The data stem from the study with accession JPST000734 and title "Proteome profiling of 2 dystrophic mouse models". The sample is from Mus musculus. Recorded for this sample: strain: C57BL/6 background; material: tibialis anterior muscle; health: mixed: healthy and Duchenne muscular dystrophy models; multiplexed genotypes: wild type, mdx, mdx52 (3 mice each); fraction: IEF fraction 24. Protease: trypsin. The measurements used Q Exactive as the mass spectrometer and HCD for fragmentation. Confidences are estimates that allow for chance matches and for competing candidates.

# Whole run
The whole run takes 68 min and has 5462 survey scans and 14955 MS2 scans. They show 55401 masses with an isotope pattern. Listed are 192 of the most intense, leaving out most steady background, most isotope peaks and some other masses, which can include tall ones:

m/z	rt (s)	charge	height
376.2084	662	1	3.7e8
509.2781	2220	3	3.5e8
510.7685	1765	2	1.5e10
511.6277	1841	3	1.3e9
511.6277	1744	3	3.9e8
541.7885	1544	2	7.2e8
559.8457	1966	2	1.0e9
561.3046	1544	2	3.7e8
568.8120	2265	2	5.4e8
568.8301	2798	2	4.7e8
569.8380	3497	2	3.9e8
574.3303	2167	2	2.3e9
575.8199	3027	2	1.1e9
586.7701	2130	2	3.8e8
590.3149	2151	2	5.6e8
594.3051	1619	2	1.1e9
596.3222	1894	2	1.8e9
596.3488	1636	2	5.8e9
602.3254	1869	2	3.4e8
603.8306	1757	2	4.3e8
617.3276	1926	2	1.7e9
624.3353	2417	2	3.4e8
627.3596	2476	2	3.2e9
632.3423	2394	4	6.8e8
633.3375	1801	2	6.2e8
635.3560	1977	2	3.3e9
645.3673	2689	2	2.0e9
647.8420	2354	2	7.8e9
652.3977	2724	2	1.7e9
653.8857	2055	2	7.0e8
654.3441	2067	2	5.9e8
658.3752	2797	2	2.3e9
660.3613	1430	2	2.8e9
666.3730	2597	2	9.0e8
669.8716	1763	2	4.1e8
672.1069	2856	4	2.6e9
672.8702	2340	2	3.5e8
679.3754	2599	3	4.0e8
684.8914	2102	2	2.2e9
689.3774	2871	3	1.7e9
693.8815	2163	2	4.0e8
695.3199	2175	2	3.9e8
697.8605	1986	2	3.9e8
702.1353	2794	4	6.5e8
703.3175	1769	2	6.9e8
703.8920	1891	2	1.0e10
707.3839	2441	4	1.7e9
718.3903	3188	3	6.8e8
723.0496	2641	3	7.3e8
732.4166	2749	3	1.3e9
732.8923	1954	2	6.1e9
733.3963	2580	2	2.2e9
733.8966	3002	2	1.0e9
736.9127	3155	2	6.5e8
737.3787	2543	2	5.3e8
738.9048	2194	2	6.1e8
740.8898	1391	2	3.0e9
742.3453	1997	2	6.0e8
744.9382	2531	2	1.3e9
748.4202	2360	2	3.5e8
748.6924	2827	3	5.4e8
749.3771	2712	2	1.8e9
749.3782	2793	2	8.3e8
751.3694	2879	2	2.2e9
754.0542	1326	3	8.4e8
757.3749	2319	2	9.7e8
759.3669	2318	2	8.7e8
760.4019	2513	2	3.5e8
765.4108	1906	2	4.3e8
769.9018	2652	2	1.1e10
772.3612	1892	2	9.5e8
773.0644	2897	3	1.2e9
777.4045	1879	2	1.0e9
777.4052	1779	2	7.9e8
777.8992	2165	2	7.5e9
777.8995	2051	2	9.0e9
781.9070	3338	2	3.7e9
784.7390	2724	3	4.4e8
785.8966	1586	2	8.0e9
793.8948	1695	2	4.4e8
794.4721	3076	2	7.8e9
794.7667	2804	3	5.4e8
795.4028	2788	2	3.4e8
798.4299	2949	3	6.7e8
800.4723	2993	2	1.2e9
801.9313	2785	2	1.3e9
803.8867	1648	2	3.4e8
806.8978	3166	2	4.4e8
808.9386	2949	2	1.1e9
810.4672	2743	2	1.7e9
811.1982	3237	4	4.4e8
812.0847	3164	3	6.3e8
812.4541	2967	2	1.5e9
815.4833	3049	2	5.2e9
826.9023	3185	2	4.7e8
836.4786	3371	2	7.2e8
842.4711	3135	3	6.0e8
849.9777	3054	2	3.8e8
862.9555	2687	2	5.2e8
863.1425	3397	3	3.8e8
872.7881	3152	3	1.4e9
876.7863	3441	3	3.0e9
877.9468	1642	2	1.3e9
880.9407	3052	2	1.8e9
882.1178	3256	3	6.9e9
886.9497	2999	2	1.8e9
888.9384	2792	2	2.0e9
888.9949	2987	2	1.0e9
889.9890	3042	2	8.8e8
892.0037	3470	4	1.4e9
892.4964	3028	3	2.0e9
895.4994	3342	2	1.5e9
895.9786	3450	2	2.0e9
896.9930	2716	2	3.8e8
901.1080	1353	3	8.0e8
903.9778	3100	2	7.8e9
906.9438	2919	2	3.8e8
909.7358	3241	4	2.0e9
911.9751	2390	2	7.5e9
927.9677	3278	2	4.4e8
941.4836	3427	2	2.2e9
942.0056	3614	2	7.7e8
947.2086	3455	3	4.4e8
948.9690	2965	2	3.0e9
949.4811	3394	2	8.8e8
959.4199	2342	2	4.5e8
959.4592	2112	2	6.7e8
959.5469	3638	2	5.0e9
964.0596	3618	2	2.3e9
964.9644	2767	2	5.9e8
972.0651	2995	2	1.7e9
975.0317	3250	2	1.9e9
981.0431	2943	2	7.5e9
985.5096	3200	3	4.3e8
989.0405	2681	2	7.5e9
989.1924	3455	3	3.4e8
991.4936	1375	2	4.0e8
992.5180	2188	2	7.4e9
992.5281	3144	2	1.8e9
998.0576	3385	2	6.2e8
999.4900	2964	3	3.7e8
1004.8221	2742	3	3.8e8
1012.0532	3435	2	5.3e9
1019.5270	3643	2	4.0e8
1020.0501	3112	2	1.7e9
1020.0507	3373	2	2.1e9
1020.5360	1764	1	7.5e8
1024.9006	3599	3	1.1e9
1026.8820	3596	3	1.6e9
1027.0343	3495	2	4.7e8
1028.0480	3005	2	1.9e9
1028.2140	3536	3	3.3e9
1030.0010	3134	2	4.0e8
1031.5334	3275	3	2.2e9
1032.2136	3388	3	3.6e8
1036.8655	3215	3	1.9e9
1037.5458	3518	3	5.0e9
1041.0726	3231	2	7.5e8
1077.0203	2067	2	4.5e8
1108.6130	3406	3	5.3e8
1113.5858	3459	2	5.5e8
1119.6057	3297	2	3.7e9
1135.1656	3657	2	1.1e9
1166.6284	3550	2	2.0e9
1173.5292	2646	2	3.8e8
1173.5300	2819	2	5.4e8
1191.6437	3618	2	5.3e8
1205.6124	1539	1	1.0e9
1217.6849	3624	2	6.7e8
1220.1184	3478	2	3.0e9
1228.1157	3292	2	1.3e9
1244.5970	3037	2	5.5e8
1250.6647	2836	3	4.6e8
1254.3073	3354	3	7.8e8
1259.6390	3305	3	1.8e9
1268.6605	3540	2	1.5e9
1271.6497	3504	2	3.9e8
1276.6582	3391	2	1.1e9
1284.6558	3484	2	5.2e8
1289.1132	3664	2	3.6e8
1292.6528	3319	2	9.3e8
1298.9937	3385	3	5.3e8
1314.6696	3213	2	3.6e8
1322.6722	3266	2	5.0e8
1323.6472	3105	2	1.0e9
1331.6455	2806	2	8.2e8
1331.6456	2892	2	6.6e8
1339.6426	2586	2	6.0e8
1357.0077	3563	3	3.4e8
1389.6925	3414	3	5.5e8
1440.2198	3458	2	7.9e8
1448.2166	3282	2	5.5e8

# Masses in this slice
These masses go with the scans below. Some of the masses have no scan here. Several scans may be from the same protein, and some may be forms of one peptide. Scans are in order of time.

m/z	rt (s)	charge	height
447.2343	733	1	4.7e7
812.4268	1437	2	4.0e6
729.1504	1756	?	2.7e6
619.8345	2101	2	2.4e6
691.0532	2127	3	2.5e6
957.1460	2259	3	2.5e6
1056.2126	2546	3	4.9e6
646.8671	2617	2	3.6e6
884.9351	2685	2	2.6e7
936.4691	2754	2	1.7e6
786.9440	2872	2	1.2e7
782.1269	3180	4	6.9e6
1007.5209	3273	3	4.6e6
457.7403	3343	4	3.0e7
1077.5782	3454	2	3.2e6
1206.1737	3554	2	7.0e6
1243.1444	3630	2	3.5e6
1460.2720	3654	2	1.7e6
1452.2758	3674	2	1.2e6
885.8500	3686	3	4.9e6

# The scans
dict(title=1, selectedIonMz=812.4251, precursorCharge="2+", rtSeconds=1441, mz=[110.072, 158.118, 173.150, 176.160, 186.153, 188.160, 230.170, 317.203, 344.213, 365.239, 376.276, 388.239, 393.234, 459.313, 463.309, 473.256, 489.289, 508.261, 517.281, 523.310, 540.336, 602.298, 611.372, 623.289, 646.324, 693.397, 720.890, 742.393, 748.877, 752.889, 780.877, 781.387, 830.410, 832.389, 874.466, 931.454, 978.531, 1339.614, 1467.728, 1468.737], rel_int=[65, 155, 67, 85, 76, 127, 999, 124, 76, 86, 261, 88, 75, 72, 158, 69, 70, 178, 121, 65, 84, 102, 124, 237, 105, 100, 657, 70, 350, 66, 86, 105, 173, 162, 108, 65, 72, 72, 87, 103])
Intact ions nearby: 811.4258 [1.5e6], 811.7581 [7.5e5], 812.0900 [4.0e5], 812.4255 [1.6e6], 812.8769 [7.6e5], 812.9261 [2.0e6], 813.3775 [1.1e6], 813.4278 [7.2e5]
Fragment assignments:
  376.28 y_1 +K[TMT6plex]
  463.31 y_2 +S
  693.40 y_4 +TE
  978.53 y_7 +GEV
  317.20 b_1 +[TMT6plex]-S
  388.24 b_2 +A
  517.28 b_3 +E
  646.32 b_4 +E
  832.39 b_6 +GE
  931.45 b_7 +V
  489.29 a_3
  230.17 cleaved tag
Peptide: [TMT6plex]-SAEEGEVTESK[TMT6plex], 0.99
Protein: 182 kDa tankyrase-1-binding protein (Tnks1bp1, P58871)

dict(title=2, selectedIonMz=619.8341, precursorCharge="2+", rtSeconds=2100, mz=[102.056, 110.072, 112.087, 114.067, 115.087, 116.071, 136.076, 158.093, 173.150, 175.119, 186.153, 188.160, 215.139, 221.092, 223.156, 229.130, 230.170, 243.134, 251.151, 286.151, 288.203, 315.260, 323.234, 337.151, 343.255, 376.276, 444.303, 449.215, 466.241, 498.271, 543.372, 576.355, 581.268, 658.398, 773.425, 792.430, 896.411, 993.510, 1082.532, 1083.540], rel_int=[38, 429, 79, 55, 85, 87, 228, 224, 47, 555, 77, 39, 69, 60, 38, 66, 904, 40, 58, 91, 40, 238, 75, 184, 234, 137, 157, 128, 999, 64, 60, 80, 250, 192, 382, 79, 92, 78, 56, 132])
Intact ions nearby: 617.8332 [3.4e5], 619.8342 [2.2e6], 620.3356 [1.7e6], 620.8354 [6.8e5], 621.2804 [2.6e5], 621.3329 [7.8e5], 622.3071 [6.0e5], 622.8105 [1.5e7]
Fragment assignments:
  175.12 y_1 +R
  466.24 y_4 +YGA
  581.27 y_5 +D
  896.41 y_8 +TVD
  343.26 b_1 +[TMT6plex]-I
  444.30 b_2 +T
  543.37 b_3 +V
  658.40 b_4 +D
  773.43 b_5 +D
  993.51 b_7 +YG
  158.09 y_1-17
  229.13 y_2-17
  286.15 y_3-17
  449.22 y_4-17
  315.26 a_1
  221.09 internal YG
  112.09 R-17 immonium
  136.08 Y immonium
  230.17 cleaved tag
Peptide: [TMT6plex]-ITVDDYGAR, 0.99
Protein: Pikachurin (Egflam, Q4VBE4)

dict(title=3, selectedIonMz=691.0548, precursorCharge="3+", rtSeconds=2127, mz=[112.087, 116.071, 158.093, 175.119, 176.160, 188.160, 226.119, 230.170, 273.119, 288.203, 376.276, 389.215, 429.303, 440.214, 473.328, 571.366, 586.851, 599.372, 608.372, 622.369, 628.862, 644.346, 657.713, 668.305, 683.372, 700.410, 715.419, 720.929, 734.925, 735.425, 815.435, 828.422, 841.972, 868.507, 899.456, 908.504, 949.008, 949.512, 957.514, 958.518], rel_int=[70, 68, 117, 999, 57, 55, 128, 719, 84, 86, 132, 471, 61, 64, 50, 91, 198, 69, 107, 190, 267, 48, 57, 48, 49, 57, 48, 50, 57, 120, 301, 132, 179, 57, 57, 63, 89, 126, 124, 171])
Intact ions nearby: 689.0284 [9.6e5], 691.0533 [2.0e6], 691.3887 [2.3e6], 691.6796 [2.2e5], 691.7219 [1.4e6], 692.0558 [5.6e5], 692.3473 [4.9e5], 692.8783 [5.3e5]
Fragment assignments:
  175.12 y_1 +R
  389.22 y_3 +VD
  828.42 y_7
  899.46 y_8 +A
  628.86 y_9^2+ +K[TMT6plex]
  571.37 b_2 +[TMT6plex]-LK[Succinyl]
  700.41 b_3 +E
  815.44 b_4 +D
  586.85 b_5^2+ +K[TMT6plex]
  622.37 b_6^2+ +A
  734.93 b_8^2+ +PQ
  841.97 b_10^2+ +VD
  158.09 y_1-17
  273.12 y_2-17
  226.12 internal PQ
  429.30 internal K[TMT6plex]A
  440.21 internal PQVD
  112.09 R-17 immonium
  230.17 cleaved tag
Peptide: [TMT6plex]-LK[Succinyl]EDK[TMT6plex]APQVDVDR, 0.85
Protein: Glycine--tRNA ligase (Gars1, Q9CZD3)

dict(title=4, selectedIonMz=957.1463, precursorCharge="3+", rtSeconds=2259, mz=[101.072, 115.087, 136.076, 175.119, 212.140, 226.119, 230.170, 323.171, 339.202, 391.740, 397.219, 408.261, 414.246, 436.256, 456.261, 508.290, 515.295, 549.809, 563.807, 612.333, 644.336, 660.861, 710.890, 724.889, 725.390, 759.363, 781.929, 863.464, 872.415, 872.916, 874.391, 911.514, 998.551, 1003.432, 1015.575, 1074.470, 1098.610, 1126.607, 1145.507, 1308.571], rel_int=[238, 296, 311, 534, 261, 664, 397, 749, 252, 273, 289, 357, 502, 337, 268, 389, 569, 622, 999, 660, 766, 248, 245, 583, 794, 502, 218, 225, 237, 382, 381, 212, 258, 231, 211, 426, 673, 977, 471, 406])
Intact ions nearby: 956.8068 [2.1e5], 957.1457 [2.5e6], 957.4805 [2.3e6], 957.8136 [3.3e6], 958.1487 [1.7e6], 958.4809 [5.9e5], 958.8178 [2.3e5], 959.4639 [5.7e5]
Fragment assignments:
  175.12 y_1 +R
  414.25 y_4 +PAA
  515.30 y_5 +T
  644.34 y_6 +E
  759.36 y_7 +D
  874.39 y_8 +D
  1003.43 y_9 +E
  1074.47 y_10 +A
  1145.51 y_11 +A
  1308.57 y_12 +Y
  872.42 y_16^2+
  391.74 b_5^2+
  911.51 b_6 +E
  456.26 b_6^2+
  998.55 b_7 +S
  1126.61 b_8 +Q
  563.81 b_8^2+
  612.33 b_9^2+ +P
  660.86 b_10^2+ +P
  724.89 b_11^2+ +Q
  397.22 y_4-17
  1098.61 a_8
  226.12 internal QP
  323.17 internal QPP
  339.20 internal PQL
  436.26 internal PPQL
  101.07 Q immonium
  136.08 Y immonium
  230.17 cleaved tag
  725.39 b_11^2+ M+1
  872.92 y_16^2+ M+1
Peptide: [TMT6plex]-IRGPEESQPPQLYAAEDDETPAAR, 0.99
Protein: Exosome complex component MTR3 (Exosc6, Q8BTW3)

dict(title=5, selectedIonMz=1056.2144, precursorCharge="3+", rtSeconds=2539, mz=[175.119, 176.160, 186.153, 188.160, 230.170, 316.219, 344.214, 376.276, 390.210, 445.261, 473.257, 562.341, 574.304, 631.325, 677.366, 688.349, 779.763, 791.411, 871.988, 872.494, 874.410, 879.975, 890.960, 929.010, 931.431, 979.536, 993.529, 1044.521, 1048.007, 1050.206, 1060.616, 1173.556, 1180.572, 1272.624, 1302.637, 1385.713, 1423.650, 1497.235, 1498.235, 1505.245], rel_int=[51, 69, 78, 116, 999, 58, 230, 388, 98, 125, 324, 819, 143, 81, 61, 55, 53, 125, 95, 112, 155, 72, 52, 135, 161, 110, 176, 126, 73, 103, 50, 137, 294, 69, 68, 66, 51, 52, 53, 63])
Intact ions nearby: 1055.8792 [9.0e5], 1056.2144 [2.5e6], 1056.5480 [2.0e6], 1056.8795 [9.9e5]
Fragment assignments:
  376.28 y_1 +K[TMT6plex]
  562.34 y_3 +GE
  677.37 y_4 +D
  791.41 y_5 +N
  1180.57 y_8 +PYE
  1423.65 y_10 +NE
  890.96 y_11^2+ +K[TMT6plex]
  344.21 b_1 +[TMT6plex]-N
  473.26 b_2 +E
  574.30 b_3 +T
  631.33 b_4 +G
  688.35 b_5 +G
  874.41 b_7 +GE
  931.43 b_8 +G
  1044.52 b_9 +I
  1173.56 b_10 +E
  1272.62 b_11 +V
  1385.71 b_12 +L
  871.99 b_13^2+ +K[TMT6plex]
  929.01 b_14^2+ +N
  993.53 b_15^2+ +E
  1302.64 b_20^2+
  316.22 a_1
  445.26 a_2
  1050.21 parent-17^3+
  230.17 cleaved tag
  872.49 b_13^2+ M+1
Peptide: [TMT6plex]-NETGGGEGIEVLK[TMT6plex]NEPYENDGEK[TMT6plex] selected as M+1, 0.99
Protein: Phosphatidylinositol transfer protein beta isoform (Pitpnb, P53811)

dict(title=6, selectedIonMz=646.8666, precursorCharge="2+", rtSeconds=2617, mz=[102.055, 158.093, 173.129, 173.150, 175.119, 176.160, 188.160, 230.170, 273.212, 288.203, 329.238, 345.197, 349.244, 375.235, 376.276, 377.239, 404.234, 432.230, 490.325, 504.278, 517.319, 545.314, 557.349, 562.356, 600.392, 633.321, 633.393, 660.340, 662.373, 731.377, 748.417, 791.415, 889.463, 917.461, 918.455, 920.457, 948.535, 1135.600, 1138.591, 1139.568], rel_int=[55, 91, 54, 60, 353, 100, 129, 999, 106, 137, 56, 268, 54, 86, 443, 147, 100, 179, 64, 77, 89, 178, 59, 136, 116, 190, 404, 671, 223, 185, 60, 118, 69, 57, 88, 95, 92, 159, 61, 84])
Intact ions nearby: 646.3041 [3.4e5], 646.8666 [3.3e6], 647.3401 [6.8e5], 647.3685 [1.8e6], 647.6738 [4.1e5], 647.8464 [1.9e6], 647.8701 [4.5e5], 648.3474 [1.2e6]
Fragment assignments:
  376.28 y_1 +K[TMT6plex]
  562.36 y_2 +W
  633.39 y_3 +A
  748.42 y_4 +D
  948.54 y_6 +SL
  345.20 b_1 +[TMT6plex]-D
  432.23 b_2 +S
  545.31 b_3 +L
  660.34 b_4 +D
  731.38 b_5 +A
  917.46 b_6 +W
  404.23 a_2
  517.32 a_3
  889.46 a_6
  230.17 cleaved tag
Peptide: [TMT6plex]-DSLDAWK[TMT6plex], 0.99
Protein: DnaJ heat shock protein family (Hsp40) member C13 (Dnajc13, D4AFX7)
Likely also present: [TMT6plex]-FLGDEETVR, charge 2, m/z 647.85; its peaks: y_1 175.12, y_3 375.24, b_2 490.33, y_4 504.28, y_5 633.32, b_4 662.37, b_5 791.42, y_8 918.46, b_6 920.46

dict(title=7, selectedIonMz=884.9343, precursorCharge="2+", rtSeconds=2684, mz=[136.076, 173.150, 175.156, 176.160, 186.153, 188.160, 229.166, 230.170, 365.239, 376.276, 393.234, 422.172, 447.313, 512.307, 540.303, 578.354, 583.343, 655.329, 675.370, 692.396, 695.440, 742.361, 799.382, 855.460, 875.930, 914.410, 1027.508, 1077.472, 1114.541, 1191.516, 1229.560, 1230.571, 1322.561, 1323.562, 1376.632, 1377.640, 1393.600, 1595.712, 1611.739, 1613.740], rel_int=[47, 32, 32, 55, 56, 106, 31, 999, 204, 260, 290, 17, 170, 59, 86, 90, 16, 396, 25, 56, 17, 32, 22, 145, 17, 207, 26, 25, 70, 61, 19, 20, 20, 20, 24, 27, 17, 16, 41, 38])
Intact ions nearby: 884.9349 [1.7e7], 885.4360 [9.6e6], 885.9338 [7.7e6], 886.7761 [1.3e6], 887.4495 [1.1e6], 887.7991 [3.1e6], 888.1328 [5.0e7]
Fragment assignments:
  376.28 y_1 +K[TMT6plex]
  447.31 y_2 +A
  578.35 y_3 +M
  692.40 y_4 +N
  855.46 y_5 +Y
  1027.51 y_7 +GD
  1114.54 y_8 +S
  1229.56 y_9 +D
  1376.63 y_10 +F
  393.23 b_1 +[TMT6plex]-Y
  540.30 b_2 +F
  655.33 b_3 +D
  742.36 b_4 +S
  799.38 b_5 +G
  914.41 b_6 +D
  1077.47 b_7 +Y
  1191.52 b_8 +N
  1322.56 b_9 +M
  1393.60 b_10 +A
  675.37 y_4-17
  365.24 a_1
  512.31 a_2
  875.93 parent-18^2+
  136.08 Y immonium
  230.17 cleaved tag
  1230.57 y_9 M+1
  1323.56 b_9 M+1
  1377.64 y_10 M+1
Peptide: [TMT6plex]-YFDSGDYNMAK[TMT6plex], 0.99
Protein: Alpha-endosulfine (Ensa, P60840) (or a close relative)

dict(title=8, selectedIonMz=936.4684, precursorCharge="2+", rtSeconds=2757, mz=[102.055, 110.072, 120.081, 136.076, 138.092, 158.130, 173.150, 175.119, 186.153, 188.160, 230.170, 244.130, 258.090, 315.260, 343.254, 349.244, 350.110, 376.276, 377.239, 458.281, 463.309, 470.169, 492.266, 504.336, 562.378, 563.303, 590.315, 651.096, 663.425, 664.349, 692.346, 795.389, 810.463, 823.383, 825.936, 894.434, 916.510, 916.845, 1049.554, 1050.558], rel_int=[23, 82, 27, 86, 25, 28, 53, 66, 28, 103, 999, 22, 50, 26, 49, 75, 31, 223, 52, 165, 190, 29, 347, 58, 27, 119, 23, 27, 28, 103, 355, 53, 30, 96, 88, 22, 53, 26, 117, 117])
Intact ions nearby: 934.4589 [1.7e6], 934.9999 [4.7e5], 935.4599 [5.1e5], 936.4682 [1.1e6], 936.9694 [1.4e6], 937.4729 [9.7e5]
Fragment assignments:
  376.28 y_1 +K[TMT6plex]
  463.31 y_2 +S
  562.38 y_3 +V
  663.43 y_4 +T
  1049.55 y_7 +PC[Carbamidomethyl]E
  377.24 b_1 +[TMT6plex]-F
  492.27 b_2 +D
  563.30 b_3 +A
  692.35 b_4 +E
  823.38 b_5 +M
  349.24 a_1
  664.35 a_4
  795.39 a_5
  258.09 internal PC[Carbamidomethyl]
  102.06 E immonium
  120.08 F immonium
  230.17 cleaved tag
  1050.56 y_7 M+1
Peptide: [TMT6plex]-FDAEMPC[Carbamidomethyl]ETVSK[TMT6plex], 0.99
Protein: Kinesin-like protein KIF16B (Kif16b, B1AVY7)

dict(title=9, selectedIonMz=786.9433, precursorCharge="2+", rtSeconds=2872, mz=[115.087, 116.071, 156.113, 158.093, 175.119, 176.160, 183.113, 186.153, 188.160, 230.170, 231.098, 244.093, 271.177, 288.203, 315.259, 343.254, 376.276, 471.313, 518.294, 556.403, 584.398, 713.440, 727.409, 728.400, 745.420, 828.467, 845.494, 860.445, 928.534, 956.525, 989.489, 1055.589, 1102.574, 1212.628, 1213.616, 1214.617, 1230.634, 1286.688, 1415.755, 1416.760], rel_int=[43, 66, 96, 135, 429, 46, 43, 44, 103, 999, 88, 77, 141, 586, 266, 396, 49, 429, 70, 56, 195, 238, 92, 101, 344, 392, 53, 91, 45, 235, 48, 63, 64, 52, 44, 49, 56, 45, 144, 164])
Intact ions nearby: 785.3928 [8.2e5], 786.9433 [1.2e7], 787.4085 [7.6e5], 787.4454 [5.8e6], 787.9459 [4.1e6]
Fragment assignments:
  175.12 y_1 +R
  288.20 y_2 +L
  518.29 y_4 +TE
  745.42 y_6 +QV
  860.45 y_7 +D
  989.49 y_8 +E
  1102.57 y_9 +L
  1230.63 y_10 +Q
  343.25 b_1 +[TMT6plex]-L
  471.31 b_2 +Q
  584.40 b_3 +L
  713.44 b_4 +E
  828.47 b_5 +D
  956.53 b_6 +Q
  1055.59 b_7 +V
  158.09 y_1-17
  271.18 y_2-17
  727.41 y_6-18
  728.40 y_6-17
  1212.63 y_10-18
  1213.62 y_10-17
  315.26 a_1
  556.40 a_3
  928.53 a_6
  231.10 internal TE
  244.09 internal DQ
  230.17 cleaved tag
  1214.62 y_10-17 M+1
Peptide: [TMT6plex]-LQLEDQVTELR, 0.99
Protein: Calcium-binding and coiled-coil domain-containing protein 1 (Calcoco1, Q8CGU1)

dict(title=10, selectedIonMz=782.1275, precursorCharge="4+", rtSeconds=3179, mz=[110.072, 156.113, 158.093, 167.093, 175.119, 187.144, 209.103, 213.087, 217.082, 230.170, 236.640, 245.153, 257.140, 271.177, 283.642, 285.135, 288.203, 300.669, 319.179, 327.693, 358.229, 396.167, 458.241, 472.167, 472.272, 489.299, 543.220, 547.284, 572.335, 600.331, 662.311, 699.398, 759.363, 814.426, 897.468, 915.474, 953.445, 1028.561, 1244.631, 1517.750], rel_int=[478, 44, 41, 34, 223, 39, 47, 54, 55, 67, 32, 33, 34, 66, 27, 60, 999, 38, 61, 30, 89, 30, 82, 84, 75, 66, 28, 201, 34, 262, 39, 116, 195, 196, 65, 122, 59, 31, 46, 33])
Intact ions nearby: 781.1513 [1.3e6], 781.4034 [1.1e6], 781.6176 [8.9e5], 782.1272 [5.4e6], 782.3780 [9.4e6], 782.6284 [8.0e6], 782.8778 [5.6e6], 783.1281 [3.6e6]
Fragment assignments:
  175.12 y_1 +R
  288.20 y_2 +I
  547.28 y_5 +SGD
  662.31 y_6 +D
  759.36 y_7 +P
  953.45 y_9 +GH
  358.23 b_1 +[TMT6plex]-Q
  472.27 b_2 +N
  600.33 b_3 +Q
  699.40 b_4 +V
  814.43 b_5 +D
  915.47 b_6 +T
  1028.56 b_7 +L
  1244.63 b_9 +TD
  1517.75 b_12 +MAA
  158.09 y_1-17
  271.18 y_2-17
  897.47 b_6-18
  572.34 a_3
  209.10 internal AH
  213.09 internal PD
  217.08 internal DT
  257.14 internal HF-28
  285.14 internal HF
  472.17 internal PDSGD
  543.22 internal HFEE
  110.07 H immonium
  230.17 cleaved tag
Peptide: [TMT6plex]-QNQVDTLTDMAAHFEEIGHPDSGDIR, 0.99
Protein: Spectrin alpha chain, erythrocytic 1 (Spta1, P08032)

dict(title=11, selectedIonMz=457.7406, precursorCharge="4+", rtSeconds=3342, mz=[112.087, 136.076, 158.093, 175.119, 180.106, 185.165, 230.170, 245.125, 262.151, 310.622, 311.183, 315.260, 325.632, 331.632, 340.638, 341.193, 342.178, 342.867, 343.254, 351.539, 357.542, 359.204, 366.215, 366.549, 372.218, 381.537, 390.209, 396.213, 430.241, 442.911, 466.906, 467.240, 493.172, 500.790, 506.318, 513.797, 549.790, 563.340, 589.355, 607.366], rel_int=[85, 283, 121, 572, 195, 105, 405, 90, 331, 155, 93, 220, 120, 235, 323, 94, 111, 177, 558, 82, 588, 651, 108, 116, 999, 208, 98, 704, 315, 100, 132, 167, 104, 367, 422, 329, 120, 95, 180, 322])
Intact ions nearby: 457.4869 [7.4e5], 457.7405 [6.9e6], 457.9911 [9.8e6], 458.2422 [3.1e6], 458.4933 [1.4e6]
Fragment assignments:
  175.12 y_1 +R
  262.15 y_2 +S
  359.20 y_3 +P
  180.11 y_3^2+
  430.24 y_4 +A
  343.25 b_1 +[TMT6plex]-L
  506.32 b_2 +Y
  607.37 b_3 +T
  158.09 y_1-17
  245.13 y_2-17
  341.19 y_3-18
  342.18 y_3-17
  589.36 b_3-18
  315.26 a_1
  112.09 R-17 immonium
  136.08 Y immonium
  230.17 cleaved tag
Peptide: [TMT6plex]-LYTLVLTDPDAPSR and a calcium ion in place of two protons (+37.947 Da), position not fixed by the fragments, 0.90
Protein: Phosphatidylethanolamine-binding protein 1 (Pebp1, P70296)

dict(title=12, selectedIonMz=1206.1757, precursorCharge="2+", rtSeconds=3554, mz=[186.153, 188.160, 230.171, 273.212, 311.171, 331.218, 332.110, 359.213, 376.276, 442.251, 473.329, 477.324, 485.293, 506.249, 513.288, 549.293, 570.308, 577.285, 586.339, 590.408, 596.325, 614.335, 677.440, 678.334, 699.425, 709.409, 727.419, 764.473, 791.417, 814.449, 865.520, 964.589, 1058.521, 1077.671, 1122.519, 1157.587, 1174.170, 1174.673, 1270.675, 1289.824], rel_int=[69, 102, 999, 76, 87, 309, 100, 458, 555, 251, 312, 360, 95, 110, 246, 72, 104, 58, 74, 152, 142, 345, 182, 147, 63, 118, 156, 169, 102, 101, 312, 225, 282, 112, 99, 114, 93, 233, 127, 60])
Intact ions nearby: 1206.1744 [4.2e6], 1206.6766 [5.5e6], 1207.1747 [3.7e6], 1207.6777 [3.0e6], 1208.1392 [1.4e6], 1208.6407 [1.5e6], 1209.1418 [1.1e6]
Fragment assignments:
  376.28 y_1 +K[TMT6plex]
  477.32 y_2 +T
  590.41 y_3 +L
  677.44 y_4 +S
  764.47 y_5 +S
  865.52 y_6 +T
  964.59 y_7 +V
  1077.67 y_8 +I
  1289.82 y_10 +VI
  359.21 b_1 +[TMT6plex]-E
  506.25 b_2 +M[Oxidation]
  577.29 b_3 +A
  678.33 b_4 +T
  791.42 b_5 +I
  1122.52 b_8 +SED
  442.25 b_2-64
  513.29 b_3-64
  614.34 b_4-64
  727.42 b_5-64
  814.45 b_6-64
  1058.52 b_8-64
  1157.59 b_9-64
  1270.68 b_10-64
  331.22 a_1
  549.29 a_3
  1174.17 parent-64^2+
  332.11 internal SED
  230.17 cleaved tag
  1174.67 parent-64^2+ M+1
Peptide: [TMT6plex]-EM[Oxidation]ATISEDVIIVTSSLTK[TMT6plex], 0.99
Protein: Coatomer subunit gamma-2 (Copg2, Q9QXK3)

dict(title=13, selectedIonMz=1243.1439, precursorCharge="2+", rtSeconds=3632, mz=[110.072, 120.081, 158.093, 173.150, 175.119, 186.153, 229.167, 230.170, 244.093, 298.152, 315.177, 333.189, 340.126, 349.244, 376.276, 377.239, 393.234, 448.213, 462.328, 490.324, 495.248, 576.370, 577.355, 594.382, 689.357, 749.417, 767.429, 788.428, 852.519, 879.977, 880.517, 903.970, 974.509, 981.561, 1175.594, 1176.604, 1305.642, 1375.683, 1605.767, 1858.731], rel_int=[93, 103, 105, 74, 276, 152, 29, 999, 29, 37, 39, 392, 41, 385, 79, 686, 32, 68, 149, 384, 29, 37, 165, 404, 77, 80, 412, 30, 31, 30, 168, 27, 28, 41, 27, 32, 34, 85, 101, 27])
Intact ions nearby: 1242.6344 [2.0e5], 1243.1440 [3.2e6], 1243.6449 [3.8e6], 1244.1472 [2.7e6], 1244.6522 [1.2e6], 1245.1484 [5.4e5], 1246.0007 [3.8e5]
Fragment assignments:
  175.12 y_1 +R
  333.19 y_3 +AS
  448.21 y_4 +D
  689.36 y_6 +LQ
  788.43 y_7 +V
  1175.59 y_11
  1375.68 y_13 +AE
  1605.77 y_15 +TE
  377.24 b_1 +[TMT6plex]-F
  490.32 b_2 +L
  577.36 b_3 +S
  767.43 b_4 +W[Trp->Kynurenin]
  880.52 b_5 +I
  981.56 b_6 +T
  158.09 y_1-17
  315.18 y_3-18
  749.42 b_4-18
  349.24 a_1
  462.33 a_2
  852.52 a_5
  244.09 internal QD
  120.08 F immonium
  230.17 cleaved tag
  1176.60 y_11 M+1
Peptide: [TMT6plex]-FLSW[Trp->Kynurenin]ITEAETTANVLQDASR, 0.90
Protein: Dystrophin (Dmd, P11531)

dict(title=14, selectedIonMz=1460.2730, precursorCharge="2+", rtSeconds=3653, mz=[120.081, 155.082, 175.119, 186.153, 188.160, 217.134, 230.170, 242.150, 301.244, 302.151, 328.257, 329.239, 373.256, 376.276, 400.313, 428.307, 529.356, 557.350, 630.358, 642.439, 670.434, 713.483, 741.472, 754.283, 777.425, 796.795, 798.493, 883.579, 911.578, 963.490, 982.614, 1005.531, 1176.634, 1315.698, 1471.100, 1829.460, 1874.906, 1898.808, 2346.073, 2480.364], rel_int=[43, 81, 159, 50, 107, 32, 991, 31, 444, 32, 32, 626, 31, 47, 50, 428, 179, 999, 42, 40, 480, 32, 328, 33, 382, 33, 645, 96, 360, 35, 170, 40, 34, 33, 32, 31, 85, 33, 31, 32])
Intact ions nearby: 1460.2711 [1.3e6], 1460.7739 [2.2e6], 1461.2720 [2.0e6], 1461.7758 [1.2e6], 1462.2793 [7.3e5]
Fragment assignments:
  175.12 y_1 +R
  373.26 y_3 +VV
  630.36 y_6 +GAE
  777.43 y_7 +F
  963.49 y_9 +AD
  329.24 b_1 +[TMT6plex]-V
  428.31 b_2 +V
  557.35 b_3 +E
  670.43 b_4 +L
  741.47 b_5 +A
  798.49 b_6 +G
  911.58 b_7 +L
  982.61 b_8 +A
  1315.70 y_13-64
  301.24 a_1
  400.31 a_2
  529.36 a_3
  642.44 a_4
  883.58 a_7
  155.08 internal PG
  242.15 internal LAG
  302.15 internal GPF
  120.08 F immonium
  230.17 cleaved tag
Peptide: [TMT6plex]-VVELAGLAPGPFC[Carbamidomethyl]GM[Oxidation]VLADFGAEVVR, 0.98
Protein: Alpha-methylacyl-CoA racemase (Amacr, O09174)

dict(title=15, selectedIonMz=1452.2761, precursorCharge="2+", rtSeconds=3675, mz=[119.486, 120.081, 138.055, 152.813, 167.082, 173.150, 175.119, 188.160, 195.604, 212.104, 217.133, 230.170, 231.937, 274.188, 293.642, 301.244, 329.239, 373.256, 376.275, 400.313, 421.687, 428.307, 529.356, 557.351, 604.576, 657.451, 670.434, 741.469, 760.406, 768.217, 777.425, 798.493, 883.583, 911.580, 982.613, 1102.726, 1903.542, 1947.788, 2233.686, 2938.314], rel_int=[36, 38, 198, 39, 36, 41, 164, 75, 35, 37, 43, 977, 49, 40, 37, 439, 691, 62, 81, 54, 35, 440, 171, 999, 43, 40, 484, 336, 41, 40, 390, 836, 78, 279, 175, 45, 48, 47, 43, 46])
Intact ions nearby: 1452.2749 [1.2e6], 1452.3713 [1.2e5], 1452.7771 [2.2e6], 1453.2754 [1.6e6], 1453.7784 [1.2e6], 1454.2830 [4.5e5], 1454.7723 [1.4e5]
Relative to scan 14, the neutral mass is about 15.99 Da lighter. Recurring here: that scan's b_4, b_5, b_6, b_7, b_8, y_1, y_3 and y_7.
Fragment assignments:
  175.12 y_1 +R
  274.19 y_2 +V
  373.26 y_3 +V
  777.43 y_7
  329.24 b_1 +[TMT6plex]-V
  428.31 b_2 +V
  557.35 b_3 +E
  670.43 b_4 +L
  741.47 b_5 +A
  798.49 b_6 +G
  911.58 b_7 +L
  982.61 b_8 +A
  760.41 y_7-17
  301.24 a_1
  400.31 a_2
  529.36 a_3
  883.58 a_7
  120.08 F immonium
  230.17 cleaved tag
Peptide: [TMT6plex]-VVELAGLAPGPFC[Carbamidomethyl]GMVLADFGAEVVR, 0.90
Protein: Alpha-methylacyl-CoA racemase (Amacr, O09174)

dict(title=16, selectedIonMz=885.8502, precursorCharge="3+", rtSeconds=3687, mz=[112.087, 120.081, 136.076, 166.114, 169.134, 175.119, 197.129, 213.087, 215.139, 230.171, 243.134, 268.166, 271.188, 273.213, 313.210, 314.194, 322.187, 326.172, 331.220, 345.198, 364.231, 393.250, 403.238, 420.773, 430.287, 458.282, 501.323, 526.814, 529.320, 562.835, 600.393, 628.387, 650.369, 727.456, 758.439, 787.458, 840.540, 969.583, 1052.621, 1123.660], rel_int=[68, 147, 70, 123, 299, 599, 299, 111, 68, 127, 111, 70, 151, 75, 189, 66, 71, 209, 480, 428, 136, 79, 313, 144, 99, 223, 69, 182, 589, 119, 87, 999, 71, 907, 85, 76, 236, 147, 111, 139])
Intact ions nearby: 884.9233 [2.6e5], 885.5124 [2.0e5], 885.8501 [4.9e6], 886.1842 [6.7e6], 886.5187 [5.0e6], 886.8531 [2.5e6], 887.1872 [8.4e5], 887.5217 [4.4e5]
Fragment assignments:
  175.12 y_1 +R
  331.22 y_2 +R
  166.11 y_2^2+
  403.24 y_6^2+
  345.20 b_1 +[TMT6plex]-D
  458.28 b_2 +L
  529.32 b_3 +A
  628.39 b_4 +V
  727.46 b_5 +V
  840.54 b_6 +L
  969.58 b_7 +E
  313.21 y_2-18
  314.19 y_2-17
  787.46 y_6-18
  1052.62 b_8-18
  1123.66 b_9-18
  430.29 a_2
  501.32 a_3
  600.39 a_4
  169.13 internal PV-28
  197.13 internal PV
  215.14 internal LT
  243.13 internal LE
  268.17 internal APV
  112.09 R-17 immonium
  120.08 F immonium
  230.17 cleaved tag
Peptide: [TMT6plex]-DLAVVLETAPVLTALDIFVDRR, 0.90
Protein: 5'-AMP-activated protein kinase subunit gamma-3 (Prkag3, Q8BGM7)

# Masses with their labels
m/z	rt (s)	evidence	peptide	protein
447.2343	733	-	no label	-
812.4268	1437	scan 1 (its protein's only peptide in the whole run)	[TMT6plex]-SAEEGEVTESK[TMT6plex]	Tnks1bp1 (rests on one peptide)
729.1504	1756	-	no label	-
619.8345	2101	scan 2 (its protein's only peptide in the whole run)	[TMT6plex]-ITVDDYGAR	Egflam (rests on one peptide)
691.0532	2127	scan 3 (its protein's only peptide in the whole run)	[TMT6plex]-LK[Succinyl]EDK[TMT6plex]APQVDVDR	Gars1 (rests on one peptide)
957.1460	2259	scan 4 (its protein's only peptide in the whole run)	[TMT6plex]-IRGPEESQPPQLYAAEDDETPAAR	Exosc6 (rests on one peptide)
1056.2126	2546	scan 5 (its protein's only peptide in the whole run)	[TMT6plex]-NETGGGEGIEVLK[TMT6plex]NEPYENDGEK[TMT6plex] selected as M+1	Pitpnb (rests on one peptide)
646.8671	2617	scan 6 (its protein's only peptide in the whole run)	[TMT6plex]-DSLDAWK[TMT6plex]	Dnajc13 (rests on one peptide)
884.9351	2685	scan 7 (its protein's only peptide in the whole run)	[TMT6plex]-YFDSGDYNMAK[TMT6plex]	Ensa (or a close relative) (rests on one peptide)
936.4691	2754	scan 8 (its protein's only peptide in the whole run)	[TMT6plex]-FDAEMPC[Carbamidomethyl]ETVSK[TMT6plex]	Kif16b (rests on one peptide)
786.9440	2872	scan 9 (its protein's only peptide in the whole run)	[TMT6plex]-LQLEDQVTELR	Calcoco1 (rests on one peptide)
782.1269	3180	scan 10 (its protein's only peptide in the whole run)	[TMT6plex]-QNQVDTLTDMAAHFEEIGHPDSGDIR	Spta1 (rests on one peptide)
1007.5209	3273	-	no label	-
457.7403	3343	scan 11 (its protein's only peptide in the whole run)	[TMT6plex]-LYTLVLTDPDAPSR and a calcium ion in place of two protons (+37.947 Da), position not fixed by the fragments	Pebp1 (rests on one peptide)
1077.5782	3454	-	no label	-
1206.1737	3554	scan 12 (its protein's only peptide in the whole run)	[TMT6plex]-EM[Oxidation]ATISEDVIIVTSSLTK[TMT6plex]	Copg2 (rests on one peptide)
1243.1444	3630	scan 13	[TMT6plex]-FLSW[Trp->Kynurenin]ITEAETTANVLQDASR	Dmd
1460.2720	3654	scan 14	[TMT6plex]-VVELAGLAPGPFC[Carbamidomethyl]GM[Oxidation]VLADFGAEVVR	Amacr
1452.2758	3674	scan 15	[TMT6plex]-VVELAGLAPGPFC[Carbamidomethyl]GMVLADFGAEVVR	Amacr
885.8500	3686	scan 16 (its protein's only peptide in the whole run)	[TMT6plex]-DLAVVLETAPVLTALDIFVDRR	Prkag3 (rests on one peptide)